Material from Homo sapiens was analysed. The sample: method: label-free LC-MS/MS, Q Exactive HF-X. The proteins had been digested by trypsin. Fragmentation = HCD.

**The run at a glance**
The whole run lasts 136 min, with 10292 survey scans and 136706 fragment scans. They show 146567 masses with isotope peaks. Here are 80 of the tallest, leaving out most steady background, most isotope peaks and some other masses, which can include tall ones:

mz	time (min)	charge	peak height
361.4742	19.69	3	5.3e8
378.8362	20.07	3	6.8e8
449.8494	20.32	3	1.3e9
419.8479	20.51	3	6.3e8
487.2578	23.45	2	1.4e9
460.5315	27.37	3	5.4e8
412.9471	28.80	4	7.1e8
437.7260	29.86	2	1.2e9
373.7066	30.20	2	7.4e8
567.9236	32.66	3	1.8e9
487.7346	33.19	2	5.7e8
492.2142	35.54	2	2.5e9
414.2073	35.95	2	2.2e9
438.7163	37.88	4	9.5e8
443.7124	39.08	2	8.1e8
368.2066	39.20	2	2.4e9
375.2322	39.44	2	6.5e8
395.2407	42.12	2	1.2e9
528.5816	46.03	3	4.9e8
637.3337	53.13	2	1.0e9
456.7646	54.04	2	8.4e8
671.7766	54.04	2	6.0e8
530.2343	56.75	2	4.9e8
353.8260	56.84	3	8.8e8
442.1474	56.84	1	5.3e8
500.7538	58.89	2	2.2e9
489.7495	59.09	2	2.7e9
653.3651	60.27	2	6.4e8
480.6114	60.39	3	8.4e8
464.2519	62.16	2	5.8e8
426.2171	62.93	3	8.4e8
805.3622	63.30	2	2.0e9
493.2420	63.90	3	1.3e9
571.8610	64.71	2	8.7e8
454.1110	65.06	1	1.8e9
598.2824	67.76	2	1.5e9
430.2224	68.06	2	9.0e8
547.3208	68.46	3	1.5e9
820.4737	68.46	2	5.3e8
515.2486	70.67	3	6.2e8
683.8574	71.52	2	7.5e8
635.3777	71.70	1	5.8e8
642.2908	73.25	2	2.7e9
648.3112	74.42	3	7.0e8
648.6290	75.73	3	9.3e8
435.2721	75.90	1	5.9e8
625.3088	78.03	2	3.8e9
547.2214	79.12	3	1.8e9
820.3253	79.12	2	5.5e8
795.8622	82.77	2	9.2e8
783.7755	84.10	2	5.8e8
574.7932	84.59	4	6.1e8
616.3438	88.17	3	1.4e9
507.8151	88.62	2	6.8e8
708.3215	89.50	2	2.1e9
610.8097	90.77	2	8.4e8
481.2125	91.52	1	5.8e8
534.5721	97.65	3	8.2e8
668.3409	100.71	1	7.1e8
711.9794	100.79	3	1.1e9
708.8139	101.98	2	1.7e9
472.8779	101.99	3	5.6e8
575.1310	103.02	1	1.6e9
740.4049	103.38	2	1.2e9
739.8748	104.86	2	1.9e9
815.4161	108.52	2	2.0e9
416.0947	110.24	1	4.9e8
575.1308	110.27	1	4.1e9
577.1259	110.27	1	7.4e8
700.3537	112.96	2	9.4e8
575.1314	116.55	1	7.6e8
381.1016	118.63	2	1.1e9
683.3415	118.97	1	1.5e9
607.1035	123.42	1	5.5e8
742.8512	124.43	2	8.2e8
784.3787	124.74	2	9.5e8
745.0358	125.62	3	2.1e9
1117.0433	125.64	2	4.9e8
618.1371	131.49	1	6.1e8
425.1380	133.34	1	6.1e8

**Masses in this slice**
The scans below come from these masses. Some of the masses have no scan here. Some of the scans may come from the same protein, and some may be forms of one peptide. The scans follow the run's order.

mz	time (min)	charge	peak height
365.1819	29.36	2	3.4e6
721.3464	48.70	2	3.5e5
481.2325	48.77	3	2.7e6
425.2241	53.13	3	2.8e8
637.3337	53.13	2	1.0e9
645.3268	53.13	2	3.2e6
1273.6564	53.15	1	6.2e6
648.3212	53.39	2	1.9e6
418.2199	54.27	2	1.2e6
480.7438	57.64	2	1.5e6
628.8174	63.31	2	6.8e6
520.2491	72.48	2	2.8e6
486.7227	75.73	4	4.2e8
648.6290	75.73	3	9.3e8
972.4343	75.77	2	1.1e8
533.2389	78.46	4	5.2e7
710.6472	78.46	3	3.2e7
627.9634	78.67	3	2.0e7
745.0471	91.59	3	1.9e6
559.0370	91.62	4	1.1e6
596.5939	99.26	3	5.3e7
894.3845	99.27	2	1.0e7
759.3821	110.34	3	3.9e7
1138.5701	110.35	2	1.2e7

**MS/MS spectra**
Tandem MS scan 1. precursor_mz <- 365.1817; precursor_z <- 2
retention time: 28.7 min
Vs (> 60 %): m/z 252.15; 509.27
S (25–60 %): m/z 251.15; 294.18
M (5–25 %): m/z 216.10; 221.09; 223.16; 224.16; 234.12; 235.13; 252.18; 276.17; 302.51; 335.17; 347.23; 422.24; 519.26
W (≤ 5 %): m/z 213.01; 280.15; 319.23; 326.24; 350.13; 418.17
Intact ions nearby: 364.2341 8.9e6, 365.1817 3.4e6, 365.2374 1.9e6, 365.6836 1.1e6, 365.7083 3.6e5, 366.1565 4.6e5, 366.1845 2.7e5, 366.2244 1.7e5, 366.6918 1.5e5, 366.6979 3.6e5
Rank 1: GYSGAFK (95%)
Assigned peaks: y_2 +FK (294.18) | y_4 +GA (422.24) | y_5 +S (509.27) | b_2 +GY (221.09) | y_2-H2O (276.17) | b_5-H2O (418.17) | SGA internal (216.10)

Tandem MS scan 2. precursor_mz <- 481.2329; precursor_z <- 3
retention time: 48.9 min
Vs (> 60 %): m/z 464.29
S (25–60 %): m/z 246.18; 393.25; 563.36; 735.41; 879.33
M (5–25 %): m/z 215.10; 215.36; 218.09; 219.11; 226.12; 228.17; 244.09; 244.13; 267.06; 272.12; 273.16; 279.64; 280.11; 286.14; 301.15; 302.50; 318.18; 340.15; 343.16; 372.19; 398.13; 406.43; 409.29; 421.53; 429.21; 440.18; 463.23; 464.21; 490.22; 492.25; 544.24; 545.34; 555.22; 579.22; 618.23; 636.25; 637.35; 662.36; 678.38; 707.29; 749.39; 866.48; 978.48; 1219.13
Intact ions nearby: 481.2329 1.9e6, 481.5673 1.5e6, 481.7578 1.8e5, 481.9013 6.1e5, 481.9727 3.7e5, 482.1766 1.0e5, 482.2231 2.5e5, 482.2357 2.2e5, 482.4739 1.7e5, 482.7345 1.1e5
Rank 1: C(+119.00)LKDGAGDVAFVK (85%)
Assigned peaks: y_2 +VK (246.18) | y_3 +F (393.25) | y_4 +A (464.29) | y_5 +V (563.36) | y_6 +D (678.38) | y_7 +G (735.41) | y_10 +DGA (978.48) | b_4 (579.22) | b_5 +G (636.25) | b_6 +A (707.29) | b_8 +GD (879.33) | b_8++ (440.18) | y_2-H2O (228.17) | b_5-H2O (618.23) | DV internal (215.10) | AF internal (219.11) | DGA internal (244.09) | KD internal (244.13) | GDV internal (272.12) | DVA internal (286.14) | KDG internal (301.15) | VAF internal (318.18) | KDGA internal (372.19)

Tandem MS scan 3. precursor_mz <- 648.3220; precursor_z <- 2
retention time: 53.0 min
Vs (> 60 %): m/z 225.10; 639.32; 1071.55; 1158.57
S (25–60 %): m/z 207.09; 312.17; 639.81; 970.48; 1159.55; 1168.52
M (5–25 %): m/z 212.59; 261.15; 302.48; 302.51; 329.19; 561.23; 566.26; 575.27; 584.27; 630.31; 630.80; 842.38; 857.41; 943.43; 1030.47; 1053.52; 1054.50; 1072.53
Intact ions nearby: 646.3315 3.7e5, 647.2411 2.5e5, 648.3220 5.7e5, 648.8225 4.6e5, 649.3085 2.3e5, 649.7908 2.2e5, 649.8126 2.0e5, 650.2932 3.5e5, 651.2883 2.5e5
Rank 1: HSTIFENLANK with a sodium ion in place of a proton (+21.982 Da); the site is not settled (90%)
Assigned peaks: y_2 +NK (261.15) | y_7 (857.41) | y_8 +I (970.48) | y_9 +T (1071.55) | y_10 +S (1158.57) | b_2 +HS (225.10) | b_10++ (575.27) | y_9-H2O (1053.52) | y_9-NH3 (1054.50) | b_2-H2O (207.09) | b_10-H2O++ (566.26) | precursor-H2O++ (639.32) | precursor-NH3++ (639.81)

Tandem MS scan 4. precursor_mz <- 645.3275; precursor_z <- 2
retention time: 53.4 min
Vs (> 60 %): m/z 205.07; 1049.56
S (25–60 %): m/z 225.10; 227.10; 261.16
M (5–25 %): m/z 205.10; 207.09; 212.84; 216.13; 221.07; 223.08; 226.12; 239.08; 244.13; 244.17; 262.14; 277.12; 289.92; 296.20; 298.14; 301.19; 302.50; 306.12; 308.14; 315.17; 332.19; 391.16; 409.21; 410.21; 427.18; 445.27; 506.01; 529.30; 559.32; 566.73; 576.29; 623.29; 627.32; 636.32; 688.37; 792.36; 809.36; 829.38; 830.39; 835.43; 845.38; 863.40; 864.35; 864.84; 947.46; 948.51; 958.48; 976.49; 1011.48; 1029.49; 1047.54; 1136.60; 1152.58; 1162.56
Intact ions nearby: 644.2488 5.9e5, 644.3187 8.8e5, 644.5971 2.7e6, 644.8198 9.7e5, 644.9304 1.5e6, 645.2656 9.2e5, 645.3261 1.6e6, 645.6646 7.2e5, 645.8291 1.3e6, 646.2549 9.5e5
Rank 1: H(+15.99)STIFENLANK (70%)
Assigned peaks: y_2 +NK (261.16) | y_3 +A (332.19) | y_4 +L (445.27) | y_5 +N (559.32) | y_6 +E (688.37) | y_7 +F (835.43) | y_8 +I (948.51) | y_9 +T (1049.56) | y_10 +S (1136.60) | b_7 (845.38) | b_8 +L (958.48) | b_9 +A (1029.49) | y_2-NH3 (244.13) | y_3-NH3 (315.17) | y_7-H2O++ (409.21) | b_2-H2O (223.08) | b_9-H2O (1011.48) | precursor-H2O++ (636.32) | FEN internal (391.16)

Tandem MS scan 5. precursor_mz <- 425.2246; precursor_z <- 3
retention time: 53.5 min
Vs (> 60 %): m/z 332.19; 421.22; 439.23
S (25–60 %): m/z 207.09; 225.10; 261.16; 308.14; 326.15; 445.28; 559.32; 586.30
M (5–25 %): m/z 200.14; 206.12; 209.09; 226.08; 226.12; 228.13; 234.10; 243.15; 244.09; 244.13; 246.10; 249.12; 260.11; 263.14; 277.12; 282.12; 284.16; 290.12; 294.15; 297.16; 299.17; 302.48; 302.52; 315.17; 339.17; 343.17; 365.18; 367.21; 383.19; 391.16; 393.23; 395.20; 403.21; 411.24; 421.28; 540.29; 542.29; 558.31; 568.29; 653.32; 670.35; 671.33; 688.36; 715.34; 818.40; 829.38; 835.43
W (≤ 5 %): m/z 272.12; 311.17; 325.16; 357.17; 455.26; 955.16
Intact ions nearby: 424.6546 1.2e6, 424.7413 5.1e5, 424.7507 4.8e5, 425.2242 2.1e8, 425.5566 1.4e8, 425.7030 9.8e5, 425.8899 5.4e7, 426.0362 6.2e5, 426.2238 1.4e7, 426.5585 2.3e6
Relative to scan 3, the neutral mass is about 21.98 Da lighter. Shared peaks include scan 3's b_2 and y_2. Shifted by that mass: that scan's y_7 to 835.43.
Rank 1: HSTIFENLANK (99%)
Assigned peaks: y_2 +NK (261.16) | y_3 +A (332.19) | y_4 +L (445.28) | y_5 +N (559.32) | y_6 +E (688.36) | y_7 +F (835.43) | b_2 +HS (225.10) | b_3 +T (326.15) | b_4 +I (439.23) | b_5 +F (586.30) | b_6 +E (715.34) | b_7 +N (829.38) | y_2-H2O (243.15) | y_2-NH3 (244.13) | y_3-NH3 (315.17) | y_5-NH3 (542.29) | y_6-H2O (670.35) | y_6-NH3 (671.33) | y_7-NH3 (818.40) | b_2-H2O (207.09) | b_3-H2O (308.14) | b_4-H2O (421.22) | b_5-H2O (568.29) | a_4 (411.24) | a_5 (558.31) | NL-CO internal (200.14) | EN-H2O internal (226.08) | NL internal (228.13) | EN internal (244.09) | FE-CO internal (249.12) | FE internal (277.12) | NLA internal (299.17) | FEN internal (391.16)

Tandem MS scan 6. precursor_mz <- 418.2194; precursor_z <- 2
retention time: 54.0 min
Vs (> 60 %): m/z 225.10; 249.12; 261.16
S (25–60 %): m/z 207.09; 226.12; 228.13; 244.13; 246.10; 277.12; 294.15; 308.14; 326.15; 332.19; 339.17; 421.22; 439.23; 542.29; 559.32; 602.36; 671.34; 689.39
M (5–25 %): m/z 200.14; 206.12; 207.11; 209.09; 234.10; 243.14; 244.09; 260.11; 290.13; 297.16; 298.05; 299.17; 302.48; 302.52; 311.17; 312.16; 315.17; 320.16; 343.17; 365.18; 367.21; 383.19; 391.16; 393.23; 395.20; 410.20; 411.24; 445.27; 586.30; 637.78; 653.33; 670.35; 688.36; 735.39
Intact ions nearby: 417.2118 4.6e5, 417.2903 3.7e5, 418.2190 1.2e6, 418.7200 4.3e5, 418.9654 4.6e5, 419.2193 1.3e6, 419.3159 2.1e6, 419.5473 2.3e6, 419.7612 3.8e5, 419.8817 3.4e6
Compared with scan 5, this peptide measures about 438.23 Da lighter. Shared peaks include that scan's y_2, y_3, y_4, y_5 and y_6. Shifted by that mass: that scan's b_6 to 277.12 (b_2 here), b_7 to 391.16 (b_3 here).
Rank 1: FENLANK (99%)
Assigned peaks: y_2 +NK (261.16) | y_3 +A (332.19) | y_4 +L (445.27) | y_5 +N (559.32) | y_6 +E (688.36) | b_2 +FE (277.12) | b_3 +N (391.16) | y_2-H2O (243.14) | y_2-NH3 (244.13) | y_3-NH3 (315.17) | y_5-NH3 (542.29) | y_6-H2O (670.35) | y_6-NH3 (671.34) | a_2 (249.12) | NLA internal (299.17)

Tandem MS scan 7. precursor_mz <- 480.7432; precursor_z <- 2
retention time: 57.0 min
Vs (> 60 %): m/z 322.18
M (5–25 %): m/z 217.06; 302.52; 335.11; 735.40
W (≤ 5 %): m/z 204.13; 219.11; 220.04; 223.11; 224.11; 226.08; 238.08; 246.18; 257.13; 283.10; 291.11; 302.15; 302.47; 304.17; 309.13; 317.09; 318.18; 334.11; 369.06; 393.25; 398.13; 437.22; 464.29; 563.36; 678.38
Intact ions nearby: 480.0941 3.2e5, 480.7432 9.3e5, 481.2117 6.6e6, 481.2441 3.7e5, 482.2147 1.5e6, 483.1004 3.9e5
Rank 1: D(-18.01)GAGDVAFVK (40%)
Assigned peaks: y_2 +VK (246.18) | y_3 +F (393.25) | y_4 +A (464.29) | y_5 +V (563.36) | y_6 +D (678.38) | y_7 +G (735.40) | b_3 +D(-18.01)GA (226.08) | b_4 +G (283.10) | b_5 +D (398.13)

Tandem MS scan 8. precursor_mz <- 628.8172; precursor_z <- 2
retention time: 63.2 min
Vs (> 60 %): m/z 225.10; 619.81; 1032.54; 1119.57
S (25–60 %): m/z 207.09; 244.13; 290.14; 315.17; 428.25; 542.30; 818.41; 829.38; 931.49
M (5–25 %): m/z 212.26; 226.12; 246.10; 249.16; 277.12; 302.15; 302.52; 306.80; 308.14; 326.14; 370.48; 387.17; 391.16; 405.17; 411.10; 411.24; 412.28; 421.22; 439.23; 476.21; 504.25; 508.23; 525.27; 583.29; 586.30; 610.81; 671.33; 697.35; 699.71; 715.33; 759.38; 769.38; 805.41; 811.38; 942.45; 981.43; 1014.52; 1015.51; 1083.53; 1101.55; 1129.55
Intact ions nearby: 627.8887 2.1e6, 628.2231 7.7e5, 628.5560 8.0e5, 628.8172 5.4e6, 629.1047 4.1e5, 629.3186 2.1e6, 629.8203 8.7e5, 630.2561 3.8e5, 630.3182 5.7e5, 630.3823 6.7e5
Relative to scan 5, this peptide measures about 17.03 Da lighter. Shared peaks include scan 5's b_2, b_3, b_4, b_5, b_6 and b_7. Shifted by that mass: that scan's y_2 to 244.13, y_3 to 315.17, y_4 to 428.25, y_5 to 542.30, y_6 to 671.33.
Rank 1: HSTIFENLAN(-17.03)K (75%)
Assigned peaks: y_2 +N(-17.03)K (244.13) | y_3 +A (315.17) | y_4 +L (428.25) | y_5 +N (542.30) | y_6 +E (671.33) | y_7 +F (818.41) | y_8 +I (931.49) | y_9 +T (1032.54) | y_10 +S (1119.57) | b_2 +HS (225.10) | b_3 +T (326.14) | b_4 +I (439.23) | b_5 +F (586.30) | b_6 +E (715.33) | b_7 +N (829.38) | y_2-H2O (226.12) | y_5-NH3 (525.27) | y_9-H2O (1014.52) | y_9-NH3 (1015.51) | y_10-H2O (1101.55) | b_2-H2O (207.09) | b_3-H2O (308.14) | b_4-H2O (421.22) | b_7-H2O (811.38) | a_4 (411.24) | precursor-H2O++ (619.81) | FE internal (277.12) | FEN internal (391.16)

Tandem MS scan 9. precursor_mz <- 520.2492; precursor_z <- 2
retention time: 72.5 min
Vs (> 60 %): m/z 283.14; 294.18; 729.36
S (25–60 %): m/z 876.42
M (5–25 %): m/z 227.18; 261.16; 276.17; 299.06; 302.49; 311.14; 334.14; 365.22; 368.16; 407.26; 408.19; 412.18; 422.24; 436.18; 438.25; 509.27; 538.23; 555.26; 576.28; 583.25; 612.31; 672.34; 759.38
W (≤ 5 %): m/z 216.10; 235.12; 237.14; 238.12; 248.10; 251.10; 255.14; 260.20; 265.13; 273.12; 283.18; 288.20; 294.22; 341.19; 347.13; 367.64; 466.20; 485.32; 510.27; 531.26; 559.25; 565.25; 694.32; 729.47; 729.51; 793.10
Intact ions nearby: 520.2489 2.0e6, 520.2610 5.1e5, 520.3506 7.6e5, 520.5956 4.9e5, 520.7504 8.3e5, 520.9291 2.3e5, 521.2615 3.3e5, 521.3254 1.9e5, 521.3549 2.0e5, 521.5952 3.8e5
Compared with scan 1, this peptide measures about 310.13 Da heavier. Shared peaks include scan 1's y_2, y_4 and y_5.
Rank 1: YFGYSGAFK (99%)
Assigned peaks: y_2 +FK (294.18) | y_3 +A (365.22) | y_4 +G (422.24) | y_5 +S (509.27) | y_6 +Y (672.34) | y_7 +G (729.36) | y_8 +F (876.42) | b_2 +YF (311.14) | b_3 +G (368.16) | y_2-H2O (276.17) | a_2 (283.14) | SGA internal (216.10) | YS internal (251.10)

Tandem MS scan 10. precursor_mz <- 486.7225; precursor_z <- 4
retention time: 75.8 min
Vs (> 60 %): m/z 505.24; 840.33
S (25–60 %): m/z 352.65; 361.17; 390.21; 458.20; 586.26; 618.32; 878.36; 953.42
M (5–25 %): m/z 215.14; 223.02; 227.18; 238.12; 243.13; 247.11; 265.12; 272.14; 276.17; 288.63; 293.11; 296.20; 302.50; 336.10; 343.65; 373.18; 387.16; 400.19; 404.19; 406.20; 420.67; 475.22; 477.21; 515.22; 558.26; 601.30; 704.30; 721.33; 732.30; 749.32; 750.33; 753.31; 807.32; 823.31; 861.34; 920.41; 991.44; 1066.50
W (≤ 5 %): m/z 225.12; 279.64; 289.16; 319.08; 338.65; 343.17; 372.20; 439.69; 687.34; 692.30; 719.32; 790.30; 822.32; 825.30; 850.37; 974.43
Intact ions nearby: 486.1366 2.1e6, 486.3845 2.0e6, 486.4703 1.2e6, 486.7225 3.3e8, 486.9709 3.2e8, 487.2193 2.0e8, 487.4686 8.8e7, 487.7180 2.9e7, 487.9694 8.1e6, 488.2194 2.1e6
Rank 1: ADRDQYELLC(+119.00)LDNTR (90%)
Assigned peaks: y_2 +TR (276.17) | y_3 +N (390.21) | y_4 +D (505.24) | y_5 +L (618.32) | y_6 +C(+119.00) (840.33) | y_6++ (420.67) | y_7 +L (953.42) | y_7++ (477.21) | y_8 +L (1066.50) | b_3 +ADR (343.17) | b_4 +D (458.20) | b_5 +Q (586.26) | b_6 +Y (749.32) | b_7 +E (878.36) | b_7++ (439.69) | b_8 +L (991.44) | y_3-H2O (372.20) | y_3-NH3 (373.18) | y_5-NH3 (601.30) | y_6-NH3 (823.31) | b_6-NH3 (732.30) | b_7-NH3 (861.34) | b_8-NH3 (974.43) | a_5 (558.26) | a_6 (721.33) | a_7 (850.37) | EL-CO internal (215.14) | EL-H2O internal (225.12) | LL internal (227.18) | EL internal (243.13) | YE-CO internal (265.12) | DR internal (272.14) | YE internal (293.11) | LC(+119.00) internal (336.10) | DRD internal (387.16) | RDQ internal (400.19) | YEL internal (406.20) | DRDQ internal (515.22)

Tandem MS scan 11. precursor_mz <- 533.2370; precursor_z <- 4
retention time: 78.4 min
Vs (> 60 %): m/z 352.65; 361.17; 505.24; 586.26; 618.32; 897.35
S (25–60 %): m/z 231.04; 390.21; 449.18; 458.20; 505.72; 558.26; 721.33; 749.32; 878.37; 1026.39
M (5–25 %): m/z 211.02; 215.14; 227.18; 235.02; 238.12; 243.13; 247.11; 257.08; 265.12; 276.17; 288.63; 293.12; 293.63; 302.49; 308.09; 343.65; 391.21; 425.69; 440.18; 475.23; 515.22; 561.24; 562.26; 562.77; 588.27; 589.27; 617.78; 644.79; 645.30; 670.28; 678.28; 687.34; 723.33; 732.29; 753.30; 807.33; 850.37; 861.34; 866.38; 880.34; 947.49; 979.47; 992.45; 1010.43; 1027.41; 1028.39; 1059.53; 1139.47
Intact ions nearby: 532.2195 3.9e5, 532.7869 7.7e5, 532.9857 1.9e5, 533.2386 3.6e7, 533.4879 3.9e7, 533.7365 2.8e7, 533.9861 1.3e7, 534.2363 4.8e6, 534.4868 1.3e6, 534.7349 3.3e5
Compared with scan 10, the neutral mass is about 186.06 Da heavier. Shared peaks include that scan's b_4, b_5, b_6, b_7, y_2, y_3, y_4 and y_5. Moved by the same mass: scan 10's y_6 to 1026.39, y_7 to 1139.47.
Rank 1: ADRDQYELLC(+305.07)LDNTR (55%)
Assigned peaks: y_2 +TR (276.17) | y_3 +N (390.21) | y_4 +D (505.24) | y_5 +L (618.32) | y_6 +C(+305.07) (1026.39) | y_7 +L (1139.47) | b_4 (458.20) | b_5 +Q (586.26) | b_5++ (293.63) | b_6 +Y (749.32) | b_7 +E (878.37) | y_7-H2O++ (561.24) | y_8-H2O++ (617.78) | b_4-H2O (440.18) | b_6-NH3 (732.29) | b_7-NH3 (861.34) | a_5 (558.26) | a_6 (721.33) | a_7 (850.37) | DRDQ internal (515.22)

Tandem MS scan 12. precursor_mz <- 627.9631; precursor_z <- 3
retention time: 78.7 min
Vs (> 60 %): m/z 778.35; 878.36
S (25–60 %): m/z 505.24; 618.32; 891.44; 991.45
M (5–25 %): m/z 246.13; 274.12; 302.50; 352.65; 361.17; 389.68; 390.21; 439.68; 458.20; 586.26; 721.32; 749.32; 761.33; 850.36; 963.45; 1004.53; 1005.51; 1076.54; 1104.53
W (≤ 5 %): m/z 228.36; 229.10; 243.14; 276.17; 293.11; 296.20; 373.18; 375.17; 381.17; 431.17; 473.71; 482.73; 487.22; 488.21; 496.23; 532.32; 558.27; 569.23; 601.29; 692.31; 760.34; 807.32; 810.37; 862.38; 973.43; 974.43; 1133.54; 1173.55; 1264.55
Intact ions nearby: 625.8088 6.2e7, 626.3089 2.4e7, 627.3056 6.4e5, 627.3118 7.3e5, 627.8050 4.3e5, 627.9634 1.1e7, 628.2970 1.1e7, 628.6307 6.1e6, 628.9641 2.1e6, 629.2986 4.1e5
Compared with scan 10, the neutral mass is about 61.99 Da lighter. The peaks in common include that scan's b_6, b_7, b_7++, b_8, y_2, y_3, y_4 and y_5. Moved by the same mass, divided by the ion's charge: that scan's y_6 to 778.35, y_6++ to 389.68, y_7 to 891.44, y_8 to 1004.53.
Rank 1: ADRDQYELLC(+57.02)LDNTR (99%)
Assigned peaks: y_2 +TR (276.17) | y_3 +N (390.21) | y_4 +D (505.24) | y_5 +L (618.32) | y_6 +C(+57.02) (778.35) | y_6++ (389.68) | y_7 +L (891.44) | y_8 +L (1004.53) | b_4 (458.20) | b_5 +Q (586.26) | b_6 +Y (749.32) | b_6++ (375.17) | b_7 +E (878.36) | b_7++ (439.68) | b_8 +L (991.45) | b_8++ (496.23) | b_9 +L (1104.53) | y_3-NH3 (373.18) | y_4-H2O (487.22) | y_4-NH3 (488.21) | y_5-NH3 (601.29) | y_6-H2O (760.34) | y_6-NH3 (761.33) | b_5-NH3 (569.23) | b_7-NH3++ (431.17) | b_8-H2O (973.43) | b_8-NH3 (974.43) | a_6 (721.32) | a_7 (850.36) | a_8 (963.45) | a_9 (1076.54) | EL internal (243.14) | LC(+57.02)-CO internal (246.13) | LC(+57.02) internal (274.12) | YE internal (293.11)

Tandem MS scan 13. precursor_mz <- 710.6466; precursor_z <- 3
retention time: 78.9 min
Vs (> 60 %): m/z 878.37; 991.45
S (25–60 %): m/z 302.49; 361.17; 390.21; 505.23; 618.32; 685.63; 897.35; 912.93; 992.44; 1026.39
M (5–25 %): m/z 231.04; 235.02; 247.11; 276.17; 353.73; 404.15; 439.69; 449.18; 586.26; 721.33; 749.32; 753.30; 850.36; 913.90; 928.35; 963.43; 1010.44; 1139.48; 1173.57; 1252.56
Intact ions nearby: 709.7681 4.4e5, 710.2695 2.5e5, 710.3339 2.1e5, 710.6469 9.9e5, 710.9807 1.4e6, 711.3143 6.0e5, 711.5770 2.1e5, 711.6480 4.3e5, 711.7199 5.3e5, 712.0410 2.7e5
Compared with scan 12, the neutral mass is about 248.05 Da heavier. The peaks in common include that scan's b_6, b_7, b_7++, b_8, y_2, y_3, y_4 and y_5. Moved by the same mass: that scan's y_6 to 1026.39, y_7 to 1139.48, y_8 to 1252.56.
Rank 1: ADRDQYELLC(+305.07)LDNTR (80%)
Assigned peaks: y_2 +TR (276.17) | y_3 +N (390.21) | y_4 +D (505.23) | y_5 +L (618.32) | y_6 +C(+305.07) (1026.39) | y_7 +L (1139.48) | y_8 +L (1252.56) | b_5 (586.26) | b_6 +Y (749.32) | b_7 +E (878.37) | b_7++ (439.69) | b_8 +L (991.45) | y_13-H2O++ (963.43) | a_6 (721.33) | a_7 (850.36)

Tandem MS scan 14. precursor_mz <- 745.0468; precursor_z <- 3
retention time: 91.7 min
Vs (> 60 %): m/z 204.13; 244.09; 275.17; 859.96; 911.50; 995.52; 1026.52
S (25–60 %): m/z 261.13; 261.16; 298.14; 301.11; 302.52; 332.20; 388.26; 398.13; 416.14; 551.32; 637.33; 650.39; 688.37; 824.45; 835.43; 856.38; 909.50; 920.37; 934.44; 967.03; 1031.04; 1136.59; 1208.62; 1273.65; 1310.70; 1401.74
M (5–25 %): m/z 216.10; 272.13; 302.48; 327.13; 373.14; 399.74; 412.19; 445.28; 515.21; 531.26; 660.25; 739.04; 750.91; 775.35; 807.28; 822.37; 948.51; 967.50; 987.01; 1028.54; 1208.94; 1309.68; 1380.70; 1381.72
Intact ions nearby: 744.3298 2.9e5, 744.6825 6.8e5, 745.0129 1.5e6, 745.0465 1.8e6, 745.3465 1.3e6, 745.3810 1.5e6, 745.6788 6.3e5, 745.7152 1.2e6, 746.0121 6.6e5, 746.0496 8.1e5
Relative to scan 5, the neutral mass is about 959.47 Da heavier. Shared peaks include that scan's y_2, y_3, y_4, y_6 and y_7.
Rank 1: DGAGDVAFVKHSTIFENLANK (99%)
Assigned peaks: y_2 +NK (261.16) | y_3 +A (332.20) | y_4 +L (445.28) | y_6 +EN (688.37) | y_7 +F (835.43) | y_8 +I (948.51) | y_10 +ST (1136.59) | y_11 +H (1273.65) | y_11++ (637.33) | y_12 +K (1401.74) | y_13++ +V (750.91) | y_14++ +F (824.45) | y_15++ +A (859.96) | y_16++ +V (909.50) | y_18++ +GD (995.52) | y_19++ +A (1031.04) | b_3 +DGA (244.09) | b_4 +G (301.11) | b_5 +D (416.14) | b_6 +V (515.21) | y_18-NH3++ (987.01) | b_5-H2O (398.13) | b_14-H2O (1380.70) | a_3 (216.10) | precursor-H2O+++ (739.04) | GDV internal (272.13)

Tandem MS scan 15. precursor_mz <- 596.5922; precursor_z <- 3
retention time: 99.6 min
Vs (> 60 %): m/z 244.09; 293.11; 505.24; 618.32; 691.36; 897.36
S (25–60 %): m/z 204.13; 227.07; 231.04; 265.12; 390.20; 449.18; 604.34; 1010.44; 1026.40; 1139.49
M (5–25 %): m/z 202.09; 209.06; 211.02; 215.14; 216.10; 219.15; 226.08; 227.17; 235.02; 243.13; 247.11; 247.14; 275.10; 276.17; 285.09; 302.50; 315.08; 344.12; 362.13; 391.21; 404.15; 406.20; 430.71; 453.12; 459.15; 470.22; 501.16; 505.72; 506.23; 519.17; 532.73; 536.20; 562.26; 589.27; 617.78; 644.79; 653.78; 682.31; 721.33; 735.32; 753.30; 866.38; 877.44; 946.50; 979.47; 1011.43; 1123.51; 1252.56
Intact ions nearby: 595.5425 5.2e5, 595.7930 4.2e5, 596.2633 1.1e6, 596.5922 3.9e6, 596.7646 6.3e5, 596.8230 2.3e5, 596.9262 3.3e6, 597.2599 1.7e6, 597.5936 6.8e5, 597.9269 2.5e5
Relative to scan 12, this peptide measures about 94.11 Da lighter. The peaks in common include that scan's y_2, y_3, y_4 and y_5.
Rank 1: DQYELLC(+305.07)LDNTR (90%)
Assigned peaks: y_2 +TR (276.17) | y_3 +N (390.20) | y_4 +D (505.24) | y_5 +L (618.32) | y_6 +C(+305.07) (1026.40) | y_7 +L (1139.49) | y_8 +L (1252.56) | b_2 +DQ (244.09) | b_4 +YE (536.20) | y_8-H2O++ (617.78) | y_9-H2O++ (682.31) | b_2-H2O (226.08) | b_2-NH3 (227.07) | b_4-NH3 (519.17) | a_2 (216.10) | YEL internal (406.20)

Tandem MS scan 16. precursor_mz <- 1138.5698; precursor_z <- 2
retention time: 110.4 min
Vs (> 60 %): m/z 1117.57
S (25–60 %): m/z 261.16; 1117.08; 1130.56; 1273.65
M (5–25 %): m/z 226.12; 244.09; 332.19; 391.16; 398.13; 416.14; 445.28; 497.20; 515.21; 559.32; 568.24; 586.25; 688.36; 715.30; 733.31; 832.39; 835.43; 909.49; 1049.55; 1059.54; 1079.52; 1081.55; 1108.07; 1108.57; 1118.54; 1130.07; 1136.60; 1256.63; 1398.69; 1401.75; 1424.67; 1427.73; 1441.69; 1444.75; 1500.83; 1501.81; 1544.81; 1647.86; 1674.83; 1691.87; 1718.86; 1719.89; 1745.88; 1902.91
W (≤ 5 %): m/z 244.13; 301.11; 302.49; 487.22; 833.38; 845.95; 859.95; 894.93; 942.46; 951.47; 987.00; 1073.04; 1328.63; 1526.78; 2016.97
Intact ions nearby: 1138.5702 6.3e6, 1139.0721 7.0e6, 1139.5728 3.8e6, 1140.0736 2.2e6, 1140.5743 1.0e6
Against scan 14, this peptide measures about 43.01 Da heavier. Shared peaks include that scan's b_6, y_2, y_3, y_4, y_6, y_7, y_10 and y_11. Moved by the same mass, divided by the ion's charge: scan 14's y_12 to 1444.75, y_14++ to 845.95.
Rank 1: DGAGDVAFVK(+43.01)HSTIFENLANK (90%)
Assigned peaks: y_2 +NK (261.16) | y_3 +A (332.19) | y_4 +L (445.28) | y_5 +N (559.32) | y_6 +E (688.36) | y_7 +F (835.43) | y_9 +TI (1049.55) | y_10 +S (1136.60) | y_11 +H (1273.65) | y_12 +K(+43.01) (1444.75) | y_14++ +FV (845.95) | b_3 +DGA (244.09) | b_4 +G (301.11) | b_5 +D (416.14) | b_6 +V (515.21) | b_7 +A (586.25) | b_8 +F (733.31) | b_9 +V (832.39) | b_13 (1328.63) | b_14 +I (1441.69) | y_2-NH3 (244.13) | y_11-NH3 (1256.63) | y_12-NH3 (1427.73) | y_13-NH3 (1526.78) | b_5-H2O (398.13) | b_6-H2O (497.20) | b_7-H2O (568.24) | b_8-H2O (715.30) | b_14-NH3 (1424.67) | a_6 (487.22) | precursor-NH3++ (1130.07) | FEN internal (391.16)

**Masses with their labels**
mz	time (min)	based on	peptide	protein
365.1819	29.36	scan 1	GYSGAFK	TF
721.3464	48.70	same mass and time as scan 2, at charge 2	C(+119.00)LKDGAGDVAFVK	TF
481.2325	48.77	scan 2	C(+119.00)LKDGAGDVAFVK	TF
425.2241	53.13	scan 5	HSTIFENLANK	TF
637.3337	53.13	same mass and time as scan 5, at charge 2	HSTIFENLANK	TF
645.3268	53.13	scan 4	H(+15.99)STIFENLANK (uncertain)	TF, if the peptide is right
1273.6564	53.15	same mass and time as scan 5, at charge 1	HSTIFENLANK	TF
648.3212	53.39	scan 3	HSTIFENLANK with a sodium ion in place of a proton (+21.982 Da) (unlocalised)	TF
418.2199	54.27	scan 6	FENLANK	TF
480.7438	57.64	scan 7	D(-18.01)GAGDVAFVK (only a guess)	TF, if the peptide is right
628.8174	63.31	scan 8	HSTIFENLAN(-17.03)K (uncertain)	TF, if the peptide is right
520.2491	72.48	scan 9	YFGYSGAFK	TF
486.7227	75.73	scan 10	ADRDQYELLC(+119.00)LDNTR	TF
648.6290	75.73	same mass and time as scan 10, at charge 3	ADRDQYELLC(+119.00)LDNTR	TF
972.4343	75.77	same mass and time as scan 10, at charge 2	ADRDQYELLC(+119.00)LDNTR	TF
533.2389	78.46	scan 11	ADRDQYELLC(+305.07)LDNTR (uncertain)	TF, if the peptide is right
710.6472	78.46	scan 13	ADRDQYELLC(+305.07)LDNTR (uncertain)	TF, if the peptide is right
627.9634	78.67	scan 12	ADRDQYELLC(+57.02)LDNTR	TF
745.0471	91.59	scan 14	DGAGDVAFVKHSTIFENLANK	TF
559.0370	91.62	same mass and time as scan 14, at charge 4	DGAGDVAFVKHSTIFENLANK	TF
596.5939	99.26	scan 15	DQYELLC(+305.07)LDNTR	TF
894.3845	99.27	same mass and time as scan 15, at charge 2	DQYELLC(+305.07)LDNTR	TF
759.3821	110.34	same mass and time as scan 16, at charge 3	DGAGDVAFVK(+43.01)HSTIFENLANK	TF
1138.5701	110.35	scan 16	DGAGDVAFVK(+43.01)HSTIFENLANK	TF

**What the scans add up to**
- Scans 1, 2, 3, 5, 6, 9, 10, 12, 14, 15 and 16: 8 peptides of Serotransferrin (TF, P02787). These scans cover residues 204-251 of its 698 residues. Scans 4, 7, 8, 11 and 13 may belong here too.